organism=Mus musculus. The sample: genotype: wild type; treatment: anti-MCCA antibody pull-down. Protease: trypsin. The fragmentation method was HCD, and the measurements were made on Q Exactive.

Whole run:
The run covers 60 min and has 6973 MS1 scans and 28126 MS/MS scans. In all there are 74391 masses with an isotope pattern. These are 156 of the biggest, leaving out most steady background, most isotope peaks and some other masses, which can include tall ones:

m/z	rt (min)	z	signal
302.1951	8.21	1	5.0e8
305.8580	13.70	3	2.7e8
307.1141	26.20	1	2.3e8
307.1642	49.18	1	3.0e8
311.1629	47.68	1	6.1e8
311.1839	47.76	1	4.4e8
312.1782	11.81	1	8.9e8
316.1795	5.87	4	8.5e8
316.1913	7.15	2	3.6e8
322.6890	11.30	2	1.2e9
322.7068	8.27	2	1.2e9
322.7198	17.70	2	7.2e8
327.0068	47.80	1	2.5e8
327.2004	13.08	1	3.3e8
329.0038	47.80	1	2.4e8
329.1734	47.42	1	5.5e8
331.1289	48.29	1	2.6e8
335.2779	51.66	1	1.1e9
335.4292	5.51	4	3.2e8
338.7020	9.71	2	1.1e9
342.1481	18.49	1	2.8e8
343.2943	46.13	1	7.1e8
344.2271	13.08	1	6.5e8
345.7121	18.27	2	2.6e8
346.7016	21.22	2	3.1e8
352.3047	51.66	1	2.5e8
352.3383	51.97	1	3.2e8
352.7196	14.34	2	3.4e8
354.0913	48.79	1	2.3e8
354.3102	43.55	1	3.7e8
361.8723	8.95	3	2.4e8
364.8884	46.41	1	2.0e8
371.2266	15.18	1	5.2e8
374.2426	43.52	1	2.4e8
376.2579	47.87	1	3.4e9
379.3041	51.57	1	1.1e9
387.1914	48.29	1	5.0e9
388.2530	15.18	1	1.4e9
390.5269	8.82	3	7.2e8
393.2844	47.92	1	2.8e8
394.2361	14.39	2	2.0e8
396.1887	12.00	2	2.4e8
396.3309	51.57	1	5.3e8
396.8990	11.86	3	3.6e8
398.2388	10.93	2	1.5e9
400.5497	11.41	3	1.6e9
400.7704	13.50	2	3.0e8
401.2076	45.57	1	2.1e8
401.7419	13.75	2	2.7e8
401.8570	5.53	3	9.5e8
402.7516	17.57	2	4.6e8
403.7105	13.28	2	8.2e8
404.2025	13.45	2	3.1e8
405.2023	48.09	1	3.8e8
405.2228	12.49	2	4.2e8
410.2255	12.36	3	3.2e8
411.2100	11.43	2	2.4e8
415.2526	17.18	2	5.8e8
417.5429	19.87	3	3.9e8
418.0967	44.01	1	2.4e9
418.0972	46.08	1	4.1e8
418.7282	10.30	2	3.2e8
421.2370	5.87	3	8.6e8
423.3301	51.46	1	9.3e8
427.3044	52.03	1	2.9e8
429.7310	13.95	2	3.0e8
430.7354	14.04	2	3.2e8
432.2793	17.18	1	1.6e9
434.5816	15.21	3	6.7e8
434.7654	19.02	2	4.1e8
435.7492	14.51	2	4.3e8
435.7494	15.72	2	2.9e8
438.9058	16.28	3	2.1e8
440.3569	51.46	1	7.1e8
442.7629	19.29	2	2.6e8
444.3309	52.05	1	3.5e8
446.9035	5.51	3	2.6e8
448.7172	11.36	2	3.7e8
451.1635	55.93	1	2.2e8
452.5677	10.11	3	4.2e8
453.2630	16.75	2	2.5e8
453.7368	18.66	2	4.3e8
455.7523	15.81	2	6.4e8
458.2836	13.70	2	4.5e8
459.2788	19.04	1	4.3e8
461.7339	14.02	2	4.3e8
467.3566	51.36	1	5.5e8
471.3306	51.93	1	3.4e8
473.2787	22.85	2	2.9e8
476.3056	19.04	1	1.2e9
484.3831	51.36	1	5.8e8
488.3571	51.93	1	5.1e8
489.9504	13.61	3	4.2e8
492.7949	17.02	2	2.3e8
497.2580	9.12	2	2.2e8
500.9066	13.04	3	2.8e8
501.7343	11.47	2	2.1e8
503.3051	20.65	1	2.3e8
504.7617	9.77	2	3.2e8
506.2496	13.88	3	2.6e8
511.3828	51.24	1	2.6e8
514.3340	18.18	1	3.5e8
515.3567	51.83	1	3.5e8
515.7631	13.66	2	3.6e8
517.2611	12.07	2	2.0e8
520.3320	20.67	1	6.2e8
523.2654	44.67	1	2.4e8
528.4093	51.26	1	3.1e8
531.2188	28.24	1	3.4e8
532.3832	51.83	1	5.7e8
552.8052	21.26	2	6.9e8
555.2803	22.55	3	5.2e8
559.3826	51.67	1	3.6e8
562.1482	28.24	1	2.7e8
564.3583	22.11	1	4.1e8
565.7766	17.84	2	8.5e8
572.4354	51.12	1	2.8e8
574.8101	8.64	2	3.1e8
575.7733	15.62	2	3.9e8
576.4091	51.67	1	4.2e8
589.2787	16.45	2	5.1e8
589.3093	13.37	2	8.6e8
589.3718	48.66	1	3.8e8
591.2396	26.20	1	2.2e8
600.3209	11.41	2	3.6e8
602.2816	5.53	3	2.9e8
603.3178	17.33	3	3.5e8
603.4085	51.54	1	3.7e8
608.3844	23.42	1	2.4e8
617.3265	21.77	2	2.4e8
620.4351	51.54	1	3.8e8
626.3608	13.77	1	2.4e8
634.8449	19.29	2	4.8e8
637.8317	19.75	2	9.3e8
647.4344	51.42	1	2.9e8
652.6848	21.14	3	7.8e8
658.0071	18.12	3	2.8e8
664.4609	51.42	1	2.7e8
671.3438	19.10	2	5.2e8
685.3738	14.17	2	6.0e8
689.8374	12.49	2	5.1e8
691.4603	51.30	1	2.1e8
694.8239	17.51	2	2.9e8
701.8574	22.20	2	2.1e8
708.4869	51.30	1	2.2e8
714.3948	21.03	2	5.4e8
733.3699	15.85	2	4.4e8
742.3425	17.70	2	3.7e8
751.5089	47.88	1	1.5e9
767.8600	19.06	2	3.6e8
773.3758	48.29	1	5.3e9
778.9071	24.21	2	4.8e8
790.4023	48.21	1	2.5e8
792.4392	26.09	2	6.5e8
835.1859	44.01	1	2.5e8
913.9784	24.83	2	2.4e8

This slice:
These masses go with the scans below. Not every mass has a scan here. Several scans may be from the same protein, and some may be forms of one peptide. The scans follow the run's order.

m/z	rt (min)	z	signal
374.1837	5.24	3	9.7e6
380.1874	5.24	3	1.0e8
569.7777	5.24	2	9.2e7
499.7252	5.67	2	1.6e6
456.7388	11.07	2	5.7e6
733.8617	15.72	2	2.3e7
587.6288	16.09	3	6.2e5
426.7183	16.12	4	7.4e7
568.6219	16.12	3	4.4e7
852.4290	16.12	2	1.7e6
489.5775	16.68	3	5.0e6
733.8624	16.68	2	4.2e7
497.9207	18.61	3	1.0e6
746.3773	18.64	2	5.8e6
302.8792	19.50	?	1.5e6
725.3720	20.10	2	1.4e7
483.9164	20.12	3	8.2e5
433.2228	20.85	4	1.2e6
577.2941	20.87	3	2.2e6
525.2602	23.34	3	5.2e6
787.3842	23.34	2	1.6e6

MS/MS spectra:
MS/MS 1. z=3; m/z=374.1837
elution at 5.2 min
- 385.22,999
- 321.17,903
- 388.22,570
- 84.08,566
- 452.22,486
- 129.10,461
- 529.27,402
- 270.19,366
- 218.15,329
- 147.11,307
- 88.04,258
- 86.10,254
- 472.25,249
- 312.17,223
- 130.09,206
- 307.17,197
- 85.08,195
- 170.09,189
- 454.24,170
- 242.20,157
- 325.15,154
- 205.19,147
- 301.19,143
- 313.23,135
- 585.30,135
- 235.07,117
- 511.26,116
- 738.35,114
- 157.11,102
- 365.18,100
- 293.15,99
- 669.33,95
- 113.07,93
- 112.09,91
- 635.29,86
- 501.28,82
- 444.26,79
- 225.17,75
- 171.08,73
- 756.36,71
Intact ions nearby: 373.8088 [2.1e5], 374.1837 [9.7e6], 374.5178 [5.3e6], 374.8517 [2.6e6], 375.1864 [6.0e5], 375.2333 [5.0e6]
Peak annotations: 147.11 -> y1 +K, 218.15 -> y2 +A, 365.18 -> y3 +M[Oxidation], 452.22 -> y4 +S, 325.15 -> y7++ +GS[Dehydrated]A, 270.19 -> b2 +RL, 385.22 -> b3 +D, 472.25 -> b4 +S, 529.27 -> b5 +G, 669.33 -> b7 +S[Dehydrated]A, 756.36 -> b8 +S, 129.10 -> y1-H2O, 130.09 -> y1-NH3, 301.19 -> y3-CH4SO, 388.22 -> y4-CH4SO, 585.30 -> y7-CH4SO, 293.15 -> y7-CH4SO++, 454.24 -> b4-H2O, 511.26 -> b5-H2O, 738.35 -> b8-H2O, 242.20 -> a2, 444.26 -> a4, 501.28 -> a5, 235.07 -> internal-SM[Oxidation], 84.08 -> imm. K-NH3, 86.10 -> imm. L/I, 88.04 -> imm. D, 112.09 -> imm. R-NH3
Leading candidate: RLDSGS[Dehydrated]ASM[Oxidation]AK [85%]

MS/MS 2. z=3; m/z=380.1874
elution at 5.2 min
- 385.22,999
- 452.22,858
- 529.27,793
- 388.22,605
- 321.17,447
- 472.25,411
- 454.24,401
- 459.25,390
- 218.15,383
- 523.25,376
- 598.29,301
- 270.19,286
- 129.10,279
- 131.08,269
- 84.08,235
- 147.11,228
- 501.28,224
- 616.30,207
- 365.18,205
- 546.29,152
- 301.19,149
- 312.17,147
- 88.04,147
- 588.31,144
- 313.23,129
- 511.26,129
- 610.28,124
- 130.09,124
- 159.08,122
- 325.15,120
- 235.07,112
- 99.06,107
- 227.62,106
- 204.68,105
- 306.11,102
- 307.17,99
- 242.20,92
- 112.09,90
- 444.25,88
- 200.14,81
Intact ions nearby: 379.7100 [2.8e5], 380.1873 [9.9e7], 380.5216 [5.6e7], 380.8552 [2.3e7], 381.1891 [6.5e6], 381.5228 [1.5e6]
Compared with scan 1, this peptide measures about 18.01 Da heavier. The peaks in common include that scan's b2, b3, b4, b5, y1, y2, y3 and y4.
Peak annotations: 147.11 -> y1 +K, 218.15 -> y2 +A, 365.18 -> y3 +M[Oxidation], 452.22 -> y4 +S, 523.25 -> y5 +A, 610.28 -> y6 +S, 270.19 -> b2 +RL, 385.22 -> b3 +D, 472.25 -> b4 +S, 529.27 -> b5 +G, 616.30 -> b6 +S, 129.10 -> y1-H2O, 130.09 -> y1-NH3, 200.14 -> y2-H2O, 301.19 -> y3-CH4SO, 388.22 -> y4-CH4SO, 459.25 -> y5-CH4SO, 546.29 -> y6-CH4SO, 325.15 -> y7-H2O++, 454.24 -> b4-H2O, 227.62 -> b4-H2O++, 511.26 -> b5-H2O, 598.29 -> b6-H2O, 242.20 -> a2, 444.25 -> a4, 501.28 -> a5, 588.31 -> a6, 131.08 -> internal-SA-CO, 159.08 -> internal-SA, 235.07 -> internal-SM[Oxidation], 306.11 -> internal-ASM[Oxidation], 84.08 -> imm. K-NH3, 88.04 -> imm. D, 112.09 -> imm. R-NH3
Leading candidate: RLDSGSASM[Oxidation]AK [99%]

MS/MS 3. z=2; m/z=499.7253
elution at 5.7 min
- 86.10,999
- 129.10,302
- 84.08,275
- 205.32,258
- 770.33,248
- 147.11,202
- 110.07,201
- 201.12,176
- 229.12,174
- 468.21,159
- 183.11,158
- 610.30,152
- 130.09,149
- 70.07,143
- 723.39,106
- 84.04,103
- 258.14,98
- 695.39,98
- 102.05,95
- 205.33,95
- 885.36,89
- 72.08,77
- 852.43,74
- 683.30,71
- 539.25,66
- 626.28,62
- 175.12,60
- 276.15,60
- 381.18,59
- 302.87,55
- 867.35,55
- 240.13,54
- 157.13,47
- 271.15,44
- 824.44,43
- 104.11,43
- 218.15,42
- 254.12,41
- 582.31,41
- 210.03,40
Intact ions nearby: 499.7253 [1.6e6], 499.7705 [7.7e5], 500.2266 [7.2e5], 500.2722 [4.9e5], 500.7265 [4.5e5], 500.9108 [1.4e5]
Peak annotations: 147.11 -> y1 +K, 218.15 -> y2 +A, 381.18 -> y3 +M[Dioxidation], 468.21 -> y4 +S, 539.25 -> y5 +A, 626.28 -> y6 +S, 683.30 -> y7 +G, 770.33 -> y8 +S, 885.36 -> y9 +D, 229.12 -> b2 +LD, 129.10 -> y1-H2O, 130.09 -> y1-NH3, 867.35 -> y9-H2O, 201.12 -> a2, 84.08 -> imm. K-NH3, 86.10 -> imm. L/I
Leading candidate: LDSGSASM[Dioxidation]AK [90%]

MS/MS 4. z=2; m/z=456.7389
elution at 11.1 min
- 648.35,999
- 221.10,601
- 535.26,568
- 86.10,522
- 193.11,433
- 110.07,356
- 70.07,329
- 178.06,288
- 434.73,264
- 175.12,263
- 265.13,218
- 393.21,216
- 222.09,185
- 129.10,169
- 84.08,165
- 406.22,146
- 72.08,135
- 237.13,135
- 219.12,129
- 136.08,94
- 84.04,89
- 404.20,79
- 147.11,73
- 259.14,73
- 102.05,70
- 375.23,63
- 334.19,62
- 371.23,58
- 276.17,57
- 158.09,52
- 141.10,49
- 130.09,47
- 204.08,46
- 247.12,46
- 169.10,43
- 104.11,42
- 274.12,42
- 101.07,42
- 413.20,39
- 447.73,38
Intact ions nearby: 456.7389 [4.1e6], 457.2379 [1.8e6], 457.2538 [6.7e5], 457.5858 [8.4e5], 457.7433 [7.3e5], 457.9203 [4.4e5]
Peak annotations: 175.12 -> y1 +R, 276.17 -> y2 +T, 375.23 -> y3 +V, 535.26 -> y4 +C[Carbamidomethyl], 648.35 -> y5 +I, 393.21 -> y6++ +H, 265.13 -> b2 +[Delta:H(2)C(2)]-TH, 158.09 -> y1-NH3, 259.14 -> y2-NH3, 247.12 -> b2-H2O, 237.13 -> a2, 447.73 -> precursor-H2O++, 274.12 -> internal-IC[Carbamidomethyl], 72.08 -> imm. V, 86.10 -> imm. L/I, 110.07 -> imm. H
Leading candidate: [Delta:H(2)C(2)]-THIC[Carbamidomethyl]VTR [85%]

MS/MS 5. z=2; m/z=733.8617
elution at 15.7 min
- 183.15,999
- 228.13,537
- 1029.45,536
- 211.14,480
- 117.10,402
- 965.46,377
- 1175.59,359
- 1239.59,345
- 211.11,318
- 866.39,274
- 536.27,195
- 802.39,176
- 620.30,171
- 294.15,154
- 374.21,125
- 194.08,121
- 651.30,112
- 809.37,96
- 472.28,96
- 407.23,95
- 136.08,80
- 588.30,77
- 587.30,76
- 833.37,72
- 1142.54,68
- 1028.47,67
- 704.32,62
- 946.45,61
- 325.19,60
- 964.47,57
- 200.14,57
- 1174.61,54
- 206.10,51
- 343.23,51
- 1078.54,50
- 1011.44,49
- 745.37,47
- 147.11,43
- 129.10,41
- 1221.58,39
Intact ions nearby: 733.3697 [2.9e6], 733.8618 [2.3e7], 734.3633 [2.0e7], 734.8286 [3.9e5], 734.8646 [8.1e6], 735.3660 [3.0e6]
Peak annotations: 147.11 -> y1 +K, 294.15 -> y2 +M[Oxidation], 407.23 -> y3 +I, 536.27 -> y4 +E, 651.30 -> y5 +N[Deamidated], 809.37 -> y7 +GT, 866.39 -> y8 +G, 1029.45 -> y9 +Y, 1142.54 -> y10 +I, 1239.59 -> y11 +P, 620.30 -> y11++, 228.13 -> b2 +VQ, 325.19 -> b3 +P, 129.10 -> y1-H2O, 343.23 -> y3-CH4SO, 472.28 -> y4-CH4SO, 587.30 -> y5-CH4SO, 745.37 -> y7-CH4SO, 802.39 -> y8-CH4SO, 965.46 -> y9-CH4SO, 1011.44 -> y9-H2O, 1078.54 -> y10-CH4SO, 1175.59 -> y11-CH4SO, 1221.58 -> y11-H2O, 588.30 -> y11-CH4SO++, 211.11 -> b2-NH3, 200.14 -> a2, 183.15 -> internal-PI-CO, 211.14 -> internal-PI, 374.21 -> internal-PIY, 136.08 -> imm. Y
Leading candidate: VQPIYGGTN[Deamidated]EIM[Oxidation]K [99%]

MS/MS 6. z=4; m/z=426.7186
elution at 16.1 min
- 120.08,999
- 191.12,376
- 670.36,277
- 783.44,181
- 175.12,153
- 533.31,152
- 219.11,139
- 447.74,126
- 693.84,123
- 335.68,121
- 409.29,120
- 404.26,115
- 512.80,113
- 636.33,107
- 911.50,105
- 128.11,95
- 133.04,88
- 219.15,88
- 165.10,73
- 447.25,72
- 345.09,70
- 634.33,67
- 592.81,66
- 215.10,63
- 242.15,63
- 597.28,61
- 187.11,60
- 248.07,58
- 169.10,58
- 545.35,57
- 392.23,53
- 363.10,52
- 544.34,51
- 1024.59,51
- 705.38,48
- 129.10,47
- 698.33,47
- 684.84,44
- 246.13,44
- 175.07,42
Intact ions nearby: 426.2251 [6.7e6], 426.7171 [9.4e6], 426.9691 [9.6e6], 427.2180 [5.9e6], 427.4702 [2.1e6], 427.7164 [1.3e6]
Peak annotations: 175.12 -> y1 +R, 404.26 -> y3 +TK, 533.31 -> y4 +E, 670.36 -> y5 +H, 335.68 -> y5++, 783.44 -> y6 +L, 392.23 -> y6++, 911.50 -> y7 +Q, 1024.59 -> y8 +L, 512.80 -> y8++, 592.81 -> y9++ +C[Carbamidomethyl], 636.33 -> y10++ +S, 693.84 -> y11++ +D, 219.11 -> b2 +AF, 447.25 -> y7-H2O++, 447.74 -> y7-NH3++, 684.84 -> y11-H2O++, 191.12 -> a2, 187.11 -> internal-VD-CO, 215.10 -> internal-VD, 242.15 -> internal-LQ, 248.07 -> internal-SC[Carbamidomethyl], 345.09 -> internal-DSC[Carbamidomethyl]-H2O, 363.10 -> internal-DSC[Carbamidomethyl], 120.08 -> imm. F, 133.04 -> imm. C(cam)
Leading candidate: AFVDSC[Carbamidomethyl]LQLHETKR [99%]

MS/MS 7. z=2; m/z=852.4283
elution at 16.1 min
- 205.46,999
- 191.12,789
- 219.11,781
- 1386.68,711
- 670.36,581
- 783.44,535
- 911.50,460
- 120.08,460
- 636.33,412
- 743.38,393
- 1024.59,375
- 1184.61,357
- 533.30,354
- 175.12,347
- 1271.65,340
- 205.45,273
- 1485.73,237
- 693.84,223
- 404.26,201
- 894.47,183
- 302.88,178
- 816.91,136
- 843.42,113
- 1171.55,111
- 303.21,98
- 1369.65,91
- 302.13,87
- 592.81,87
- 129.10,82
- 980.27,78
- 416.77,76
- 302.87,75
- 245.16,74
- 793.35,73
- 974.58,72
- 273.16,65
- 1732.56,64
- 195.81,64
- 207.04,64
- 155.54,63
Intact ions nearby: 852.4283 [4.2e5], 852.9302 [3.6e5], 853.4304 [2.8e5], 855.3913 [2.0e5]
Same neutral mass as scan 6, in a different charge state and at about the same time. Recurring here: scan 6's y4, y5, y6, y7, y8, y9++, y10++ and y11++.
Peak annotations: 175.12 -> y1 +R, 303.21 -> y2 +K, 404.26 -> y3 +T, 533.30 -> y4 +E, 670.36 -> y5 +H, 783.44 -> y6 +L, 911.50 -> y7 +Q, 1024.59 -> y8 +L, 1184.61 -> y9 +C[Carbamidomethyl], 592.81 -> y9++, 1271.65 -> y10 +S, 636.33 -> y10++, 1386.68 -> y11 +D, 693.84 -> y11++, 1485.73 -> y12 +V, 743.38 -> y12++, 816.91 -> y13++ +F, 219.11 -> b2 +AF, 793.35 -> b7, 1171.55 -> b10 +QLH, 894.47 -> y7-NH3, 1369.65 -> y11-NH3, 191.12 -> a2, 843.42 -> precursor-H2O++, 302.13 -> internal-VDS, 120.08 -> imm. F
Leading candidate: AFVDSC[Carbamidomethyl]LQLHETKR [99%]

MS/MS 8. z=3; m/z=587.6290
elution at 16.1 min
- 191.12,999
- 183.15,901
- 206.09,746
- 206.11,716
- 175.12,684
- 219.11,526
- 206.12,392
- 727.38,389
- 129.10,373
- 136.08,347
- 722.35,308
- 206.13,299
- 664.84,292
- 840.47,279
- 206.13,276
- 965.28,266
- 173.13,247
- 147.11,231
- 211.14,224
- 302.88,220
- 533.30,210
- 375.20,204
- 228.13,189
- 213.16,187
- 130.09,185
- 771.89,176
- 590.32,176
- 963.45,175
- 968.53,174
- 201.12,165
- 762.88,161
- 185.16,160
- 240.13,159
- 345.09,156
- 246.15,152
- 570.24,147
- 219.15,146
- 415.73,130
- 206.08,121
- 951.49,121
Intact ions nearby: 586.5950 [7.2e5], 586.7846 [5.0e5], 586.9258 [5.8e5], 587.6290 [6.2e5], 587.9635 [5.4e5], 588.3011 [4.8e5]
Peak annotations: 175.12 -> y1 +R, 590.32 -> y4 +ETK[Carbamidomethyl], 727.38 -> y5 +H, 840.47 -> y6 +L, 968.53 -> y7 +Q, 664.84 -> y10++ +SC[Carbamidomethyl]L, 722.35 -> y11++ +D, 771.89 -> y12++ +V, 219.11 -> b2 +AF, 951.49 -> y7-NH3, 762.88 -> y12-H2O++, 191.12 -> a2
Leading candidate: AFVDSC[Carbamidomethyl]LQLHETK[Carbamidomethyl]R [45%] or AFVDSC[Carbamidomethyl]LQLH[Carbamidomethyl]ETKR [25%]
Same sequence; the site is what is uncertain.

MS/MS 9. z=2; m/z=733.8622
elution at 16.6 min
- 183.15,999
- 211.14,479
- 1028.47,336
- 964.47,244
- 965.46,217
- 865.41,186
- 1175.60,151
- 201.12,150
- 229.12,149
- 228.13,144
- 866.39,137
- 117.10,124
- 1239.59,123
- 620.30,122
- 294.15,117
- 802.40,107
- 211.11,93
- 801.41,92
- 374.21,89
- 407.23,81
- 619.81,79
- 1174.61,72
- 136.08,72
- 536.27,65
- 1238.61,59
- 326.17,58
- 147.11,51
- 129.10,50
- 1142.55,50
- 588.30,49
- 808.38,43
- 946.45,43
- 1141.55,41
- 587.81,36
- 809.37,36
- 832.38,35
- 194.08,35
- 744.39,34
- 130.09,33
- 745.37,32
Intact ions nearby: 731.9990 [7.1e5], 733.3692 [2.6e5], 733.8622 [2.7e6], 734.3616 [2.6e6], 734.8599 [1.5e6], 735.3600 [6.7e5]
Same precursor as scan 5. A modification may sit on another residue here, which would move the fragments between the two sites. Shared peaks include that scan's y1, y2, y3 and y4.
Peak annotations: 147.11 -> y1 +K, 294.15 -> y2 +M[Oxidation], 407.23 -> y3 +I, 536.27 -> y4 +E, 808.38 -> y7 +GTN, 865.41 -> y8 +G, 1028.47 -> y9 +Y, 1141.55 -> y10 +I, 1238.61 -> y11 +P, 619.81 -> y11++, 229.12 -> b2 +VQ[Deamidated], 326.17 -> b3 +P, 129.10 -> y1-H2O, 130.09 -> y1-NH3, 744.39 -> y7-CH4SO, 801.41 -> y8-CH4SO, 964.47 -> y9-CH4SO, 1174.61 -> y11-CH4SO, 587.81 -> y11-CH4SO++, 211.11 -> b2-H2O, 201.12 -> a2, 374.21 -> internal-PIY, 136.08 -> imm. Y, 588.30 -> y11-CH4SO++ M+1, 1142.55 -> y10 M+1
Leading candidate: VQ[Deamidated]PIYGGTNEIM[Oxidation]K [95%]

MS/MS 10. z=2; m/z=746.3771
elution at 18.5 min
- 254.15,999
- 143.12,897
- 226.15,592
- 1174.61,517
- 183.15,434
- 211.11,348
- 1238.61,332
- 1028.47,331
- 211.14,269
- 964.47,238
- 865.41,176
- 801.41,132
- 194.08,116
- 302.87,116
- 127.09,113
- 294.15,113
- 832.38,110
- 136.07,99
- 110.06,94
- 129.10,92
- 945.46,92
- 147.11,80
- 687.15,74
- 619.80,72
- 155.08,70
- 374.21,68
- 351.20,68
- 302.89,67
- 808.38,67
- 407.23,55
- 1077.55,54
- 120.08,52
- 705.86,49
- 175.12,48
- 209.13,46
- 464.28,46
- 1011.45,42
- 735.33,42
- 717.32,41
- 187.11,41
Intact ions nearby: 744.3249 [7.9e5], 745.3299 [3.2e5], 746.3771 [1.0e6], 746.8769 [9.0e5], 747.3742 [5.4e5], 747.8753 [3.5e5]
Compared with scan 9, this peptide measures about 25.03 Da heavier. Shared peaks include scan 9's y1, y2, y3, y7, y8, y9, y11 and y11++. Moved by the same mass: that scan's b2 to 254.15, b3 to 351.20.
Peak annotations: 147.11 -> y1 +K, 294.15 -> y2 +M[Oxidation], 407.23 -> y3 +I, 808.38 -> y7, 865.41 -> y8 +G, 1028.47 -> y9 +Y, 1238.61 -> y11 +PI, 619.80 -> y11++, 254.15 -> b2 +[Delta:H(2)C(2)]-VQ, 351.20 -> b3 +P, 464.28 -> b4 +I, 129.10 -> y1-H2O, 801.41 -> y8-CH4SO, 964.47 -> y9-CH4SO, 1077.55 -> y10-CH4SO, 1174.61 -> y11-CH4SO, 226.15 -> a2, 183.15 -> internal-PI-CO, 211.14 -> internal-PI, 374.21 -> internal-PIY, 136.07 -> imm. Y
Leading candidate: [Delta:H(2)C(2)]-VQPIYGGTNEIM[Oxidation]K [90%]

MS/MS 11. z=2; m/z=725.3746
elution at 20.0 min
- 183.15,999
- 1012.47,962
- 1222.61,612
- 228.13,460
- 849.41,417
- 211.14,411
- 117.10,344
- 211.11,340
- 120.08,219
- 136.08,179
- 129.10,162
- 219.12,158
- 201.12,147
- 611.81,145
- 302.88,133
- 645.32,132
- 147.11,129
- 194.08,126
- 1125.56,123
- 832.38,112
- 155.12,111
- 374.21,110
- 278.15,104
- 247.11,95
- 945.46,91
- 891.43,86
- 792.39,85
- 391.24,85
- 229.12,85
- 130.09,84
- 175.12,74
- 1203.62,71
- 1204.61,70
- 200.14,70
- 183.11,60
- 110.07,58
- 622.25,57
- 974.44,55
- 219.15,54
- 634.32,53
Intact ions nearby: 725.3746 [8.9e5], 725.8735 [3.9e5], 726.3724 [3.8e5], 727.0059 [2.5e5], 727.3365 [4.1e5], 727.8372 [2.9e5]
Relative to scan 5, the neutral mass is about 16.97 Da lighter. The peaks in common include that scan's b2 and y1. Shifted by that mass: that scan's y5 to 634.32, y7 to 792.39, y8 to 849.41, y9 to 1012.47, y10 to 1125.56.
Peak annotations: 147.11 -> y1 +K, 278.15 -> y2 +M, 391.24 -> y3 +I, 634.32 -> y5 +NE, 792.39 -> y7 +GT, 849.41 -> y8 +G, 1012.47 -> y9 +Y, 1125.56 -> y10 +I, 1222.61 -> y11 +P, 611.81 -> y11++, 228.13 -> b2 +VQ, 129.10 -> y1-H2O, 130.09 -> y1-NH3, 374.21 -> y3-NH3, 832.38 -> y8-NH3, 1204.61 -> y11-H2O, 211.11 -> b2-NH3, 200.14 -> a2, 183.15 -> internal-PI-CO, 211.14 -> internal-PI, 136.08 -> imm. Y
Leading candidate: VQPIYGGTNEIMK [99%]

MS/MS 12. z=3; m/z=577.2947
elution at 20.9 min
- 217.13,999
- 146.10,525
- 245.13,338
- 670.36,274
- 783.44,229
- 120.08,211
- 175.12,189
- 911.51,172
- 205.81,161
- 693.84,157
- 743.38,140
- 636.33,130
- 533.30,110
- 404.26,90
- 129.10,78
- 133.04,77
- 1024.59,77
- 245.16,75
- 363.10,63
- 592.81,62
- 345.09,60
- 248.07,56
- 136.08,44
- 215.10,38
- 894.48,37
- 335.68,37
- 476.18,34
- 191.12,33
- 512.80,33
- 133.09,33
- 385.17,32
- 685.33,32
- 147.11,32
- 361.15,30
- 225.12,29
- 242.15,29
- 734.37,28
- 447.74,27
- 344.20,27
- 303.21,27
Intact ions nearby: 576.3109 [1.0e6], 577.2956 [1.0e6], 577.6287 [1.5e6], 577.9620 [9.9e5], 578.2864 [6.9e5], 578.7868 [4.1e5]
Relative to scan 6, the neutral mass is about 26.02 Da heavier. The peaks in common include scan 6's y5++, y6, y7, y8, y8++, y9++, y10++ and y11++. Moved by the same mass: scan 6's b2 to 245.13.
Peak annotations: 175.12 -> y1 +R, 303.21 -> y2 +K, 404.26 -> y3 +T, 533.30 -> y4 +E, 670.36 -> y5 +H, 335.68 -> y5++, 783.44 -> y6 +L, 911.51 -> y7 +Q, 1024.59 -> y8 +L, 512.80 -> y8++, 592.81 -> y9++ +C[Carbamidomethyl], 636.33 -> y10++ +S, 693.84 -> y11++ +D, 743.38 -> y12++ +V, 245.13 -> b2 +[Delta:H(2)C(2)]-AF, 344.20 -> b3 +V, 894.48 -> y7-NH3, 447.74 -> y7-NH3++, 685.33 -> y11-NH3++, 734.37 -> y12-H2O++, 217.13 -> a2, 215.10 -> internal-VD, 242.15 -> internal-LQ, 248.07 -> internal-SC[Carbamidomethyl], 345.09 -> internal-DSC[Carbamidomethyl]-H2O, 361.15 -> internal-SC[Carbamidomethyl]L, 363.10 -> internal-DSC[Carbamidomethyl], 476.18 -> internal-DSC[Carbamidomethyl]L, 120.08 -> imm. F, 133.04 -> imm. C(cam)
Leading candidate: [Delta:H(2)C(2)]-AFVDSC[Carbamidomethyl]LQLHETKR [85%]

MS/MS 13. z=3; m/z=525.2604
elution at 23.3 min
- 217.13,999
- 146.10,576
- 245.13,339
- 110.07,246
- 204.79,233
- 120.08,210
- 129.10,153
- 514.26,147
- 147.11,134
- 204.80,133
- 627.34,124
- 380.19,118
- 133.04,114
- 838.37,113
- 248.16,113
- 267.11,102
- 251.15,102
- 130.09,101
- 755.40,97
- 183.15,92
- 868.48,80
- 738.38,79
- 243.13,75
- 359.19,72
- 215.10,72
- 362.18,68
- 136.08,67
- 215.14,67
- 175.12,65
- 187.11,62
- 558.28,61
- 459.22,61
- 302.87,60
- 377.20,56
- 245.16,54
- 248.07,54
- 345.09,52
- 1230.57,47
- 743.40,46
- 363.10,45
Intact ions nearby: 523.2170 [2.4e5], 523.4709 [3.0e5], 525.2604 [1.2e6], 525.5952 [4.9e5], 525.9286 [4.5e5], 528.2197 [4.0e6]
Relative to scan 12, this peptide measures about 156.10 Da lighter. Shared peaks include that scan's b2. Moved by the same mass: that scan's y2 to 147.11 (y1 here), y3 to 248.16 (y2 here), y4 to 377.20 (y3 here), y5 to 514.26 (y4 here), y6 to 627.34 (y5 here).
Peak annotations: 147.11 -> y1 +K, 248.16 -> y2 +T, 377.20 -> y3 +E, 514.26 -> y4 +H, 627.34 -> y5 +L, 755.40 -> y6 +Q, 868.48 -> y7 +L, 558.28 -> y9++ +SC[Carbamidomethyl], 1230.57 -> y10 +D, 245.13 -> b2 +[Delta:H(2)C(2)]-AF, 459.22 -> b4 +VD, 129.10 -> y1-H2O, 130.09 -> y1-NH3, 359.19 -> y3-H2O, 738.38 -> y6-NH3, 217.13 -> a2, 187.11 -> internal-VD-CO, 215.10 -> internal-VD, 248.07 -> internal-SC[Carbamidomethyl], 251.15 -> internal-LH, 267.11 -> internal-HE, 345.09 -> internal-DSC[Carbamidomethyl]-H2O, 362.18 -> internal-LHE-H2O, 363.10 -> internal-DSC[Carbamidomethyl], 380.19 -> internal-LHE, 110.07 -> imm. H, 120.08 -> imm. F, 133.04 -> imm. C(cam)
Leading candidate: [Delta:H(2)C(2)]-AFVDSC[Carbamidomethyl]LQLHETK [85%]

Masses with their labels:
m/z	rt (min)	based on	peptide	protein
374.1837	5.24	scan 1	RLDSGS[Dehydrated]ASM[Oxidation]AK	Acadl
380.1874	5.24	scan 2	RLDSGSASM[Oxidation]AK	Acadl
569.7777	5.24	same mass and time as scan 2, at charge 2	RLDSGSASM[Oxidation]AK	Acadl
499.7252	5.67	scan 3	LDSGSASM[Dioxidation]AK	Acadl
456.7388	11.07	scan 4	[Delta:H(2)C(2)]-THIC[Carbamidomethyl]VTR	Acadl
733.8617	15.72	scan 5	VQPIYGGTN[Deamidated]EIM[Oxidation]K	Acadl
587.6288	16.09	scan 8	AFVDSC[Carbamidomethyl]LQLHETK[Carbamidomethyl]R (only a guess)	Acadl, if the peptide is right
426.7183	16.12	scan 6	AFVDSC[Carbamidomethyl]LQLHETKR	Acadl
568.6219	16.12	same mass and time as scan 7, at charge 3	AFVDSC[Carbamidomethyl]LQLHETKR	Acadl
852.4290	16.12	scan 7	AFVDSC[Carbamidomethyl]LQLHETKR	Acadl
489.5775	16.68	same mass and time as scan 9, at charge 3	VQ[Deamidated]PIYGGTNEIM[Oxidation]K	Acadl
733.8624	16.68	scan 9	VQ[Deamidated]PIYGGTNEIM[Oxidation]K	Acadl
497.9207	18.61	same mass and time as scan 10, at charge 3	[Delta:H(2)C(2)]-VQPIYGGTNEIM[Oxidation]K	Acadl
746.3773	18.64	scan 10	[Delta:H(2)C(2)]-VQPIYGGTNEIM[Oxidation]K	Acadl
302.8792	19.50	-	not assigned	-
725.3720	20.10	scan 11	VQPIYGGTNEIMK	Acadl
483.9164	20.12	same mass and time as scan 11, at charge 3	VQPIYGGTNEIMK	Acadl
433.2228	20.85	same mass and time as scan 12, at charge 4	[Delta:H(2)C(2)]-AFVDSC[Carbamidomethyl]LQLHETKR	Acadl
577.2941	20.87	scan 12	[Delta:H(2)C(2)]-AFVDSC[Carbamidomethyl]LQLHETKR	Acadl
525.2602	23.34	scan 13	[Delta:H(2)C(2)]-AFVDSC[Carbamidomethyl]LQLHETK	Acadl
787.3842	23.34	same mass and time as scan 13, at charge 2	[Delta:H(2)C(2)]-AFVDSC[Carbamidomethyl]LQLHETK	Acadl

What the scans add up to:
- Scans 1, 2, 3, 4, 5, 6, 7, 9, 10, 11, 12 and 13: 6 peptides of Long-chain specific acyl-CoA dehydrogenase, mitochondrial (Acadl, P51174). These scans cover residues 339-369 and 407-419 of its 430 residues. Scan 8 may belong here too.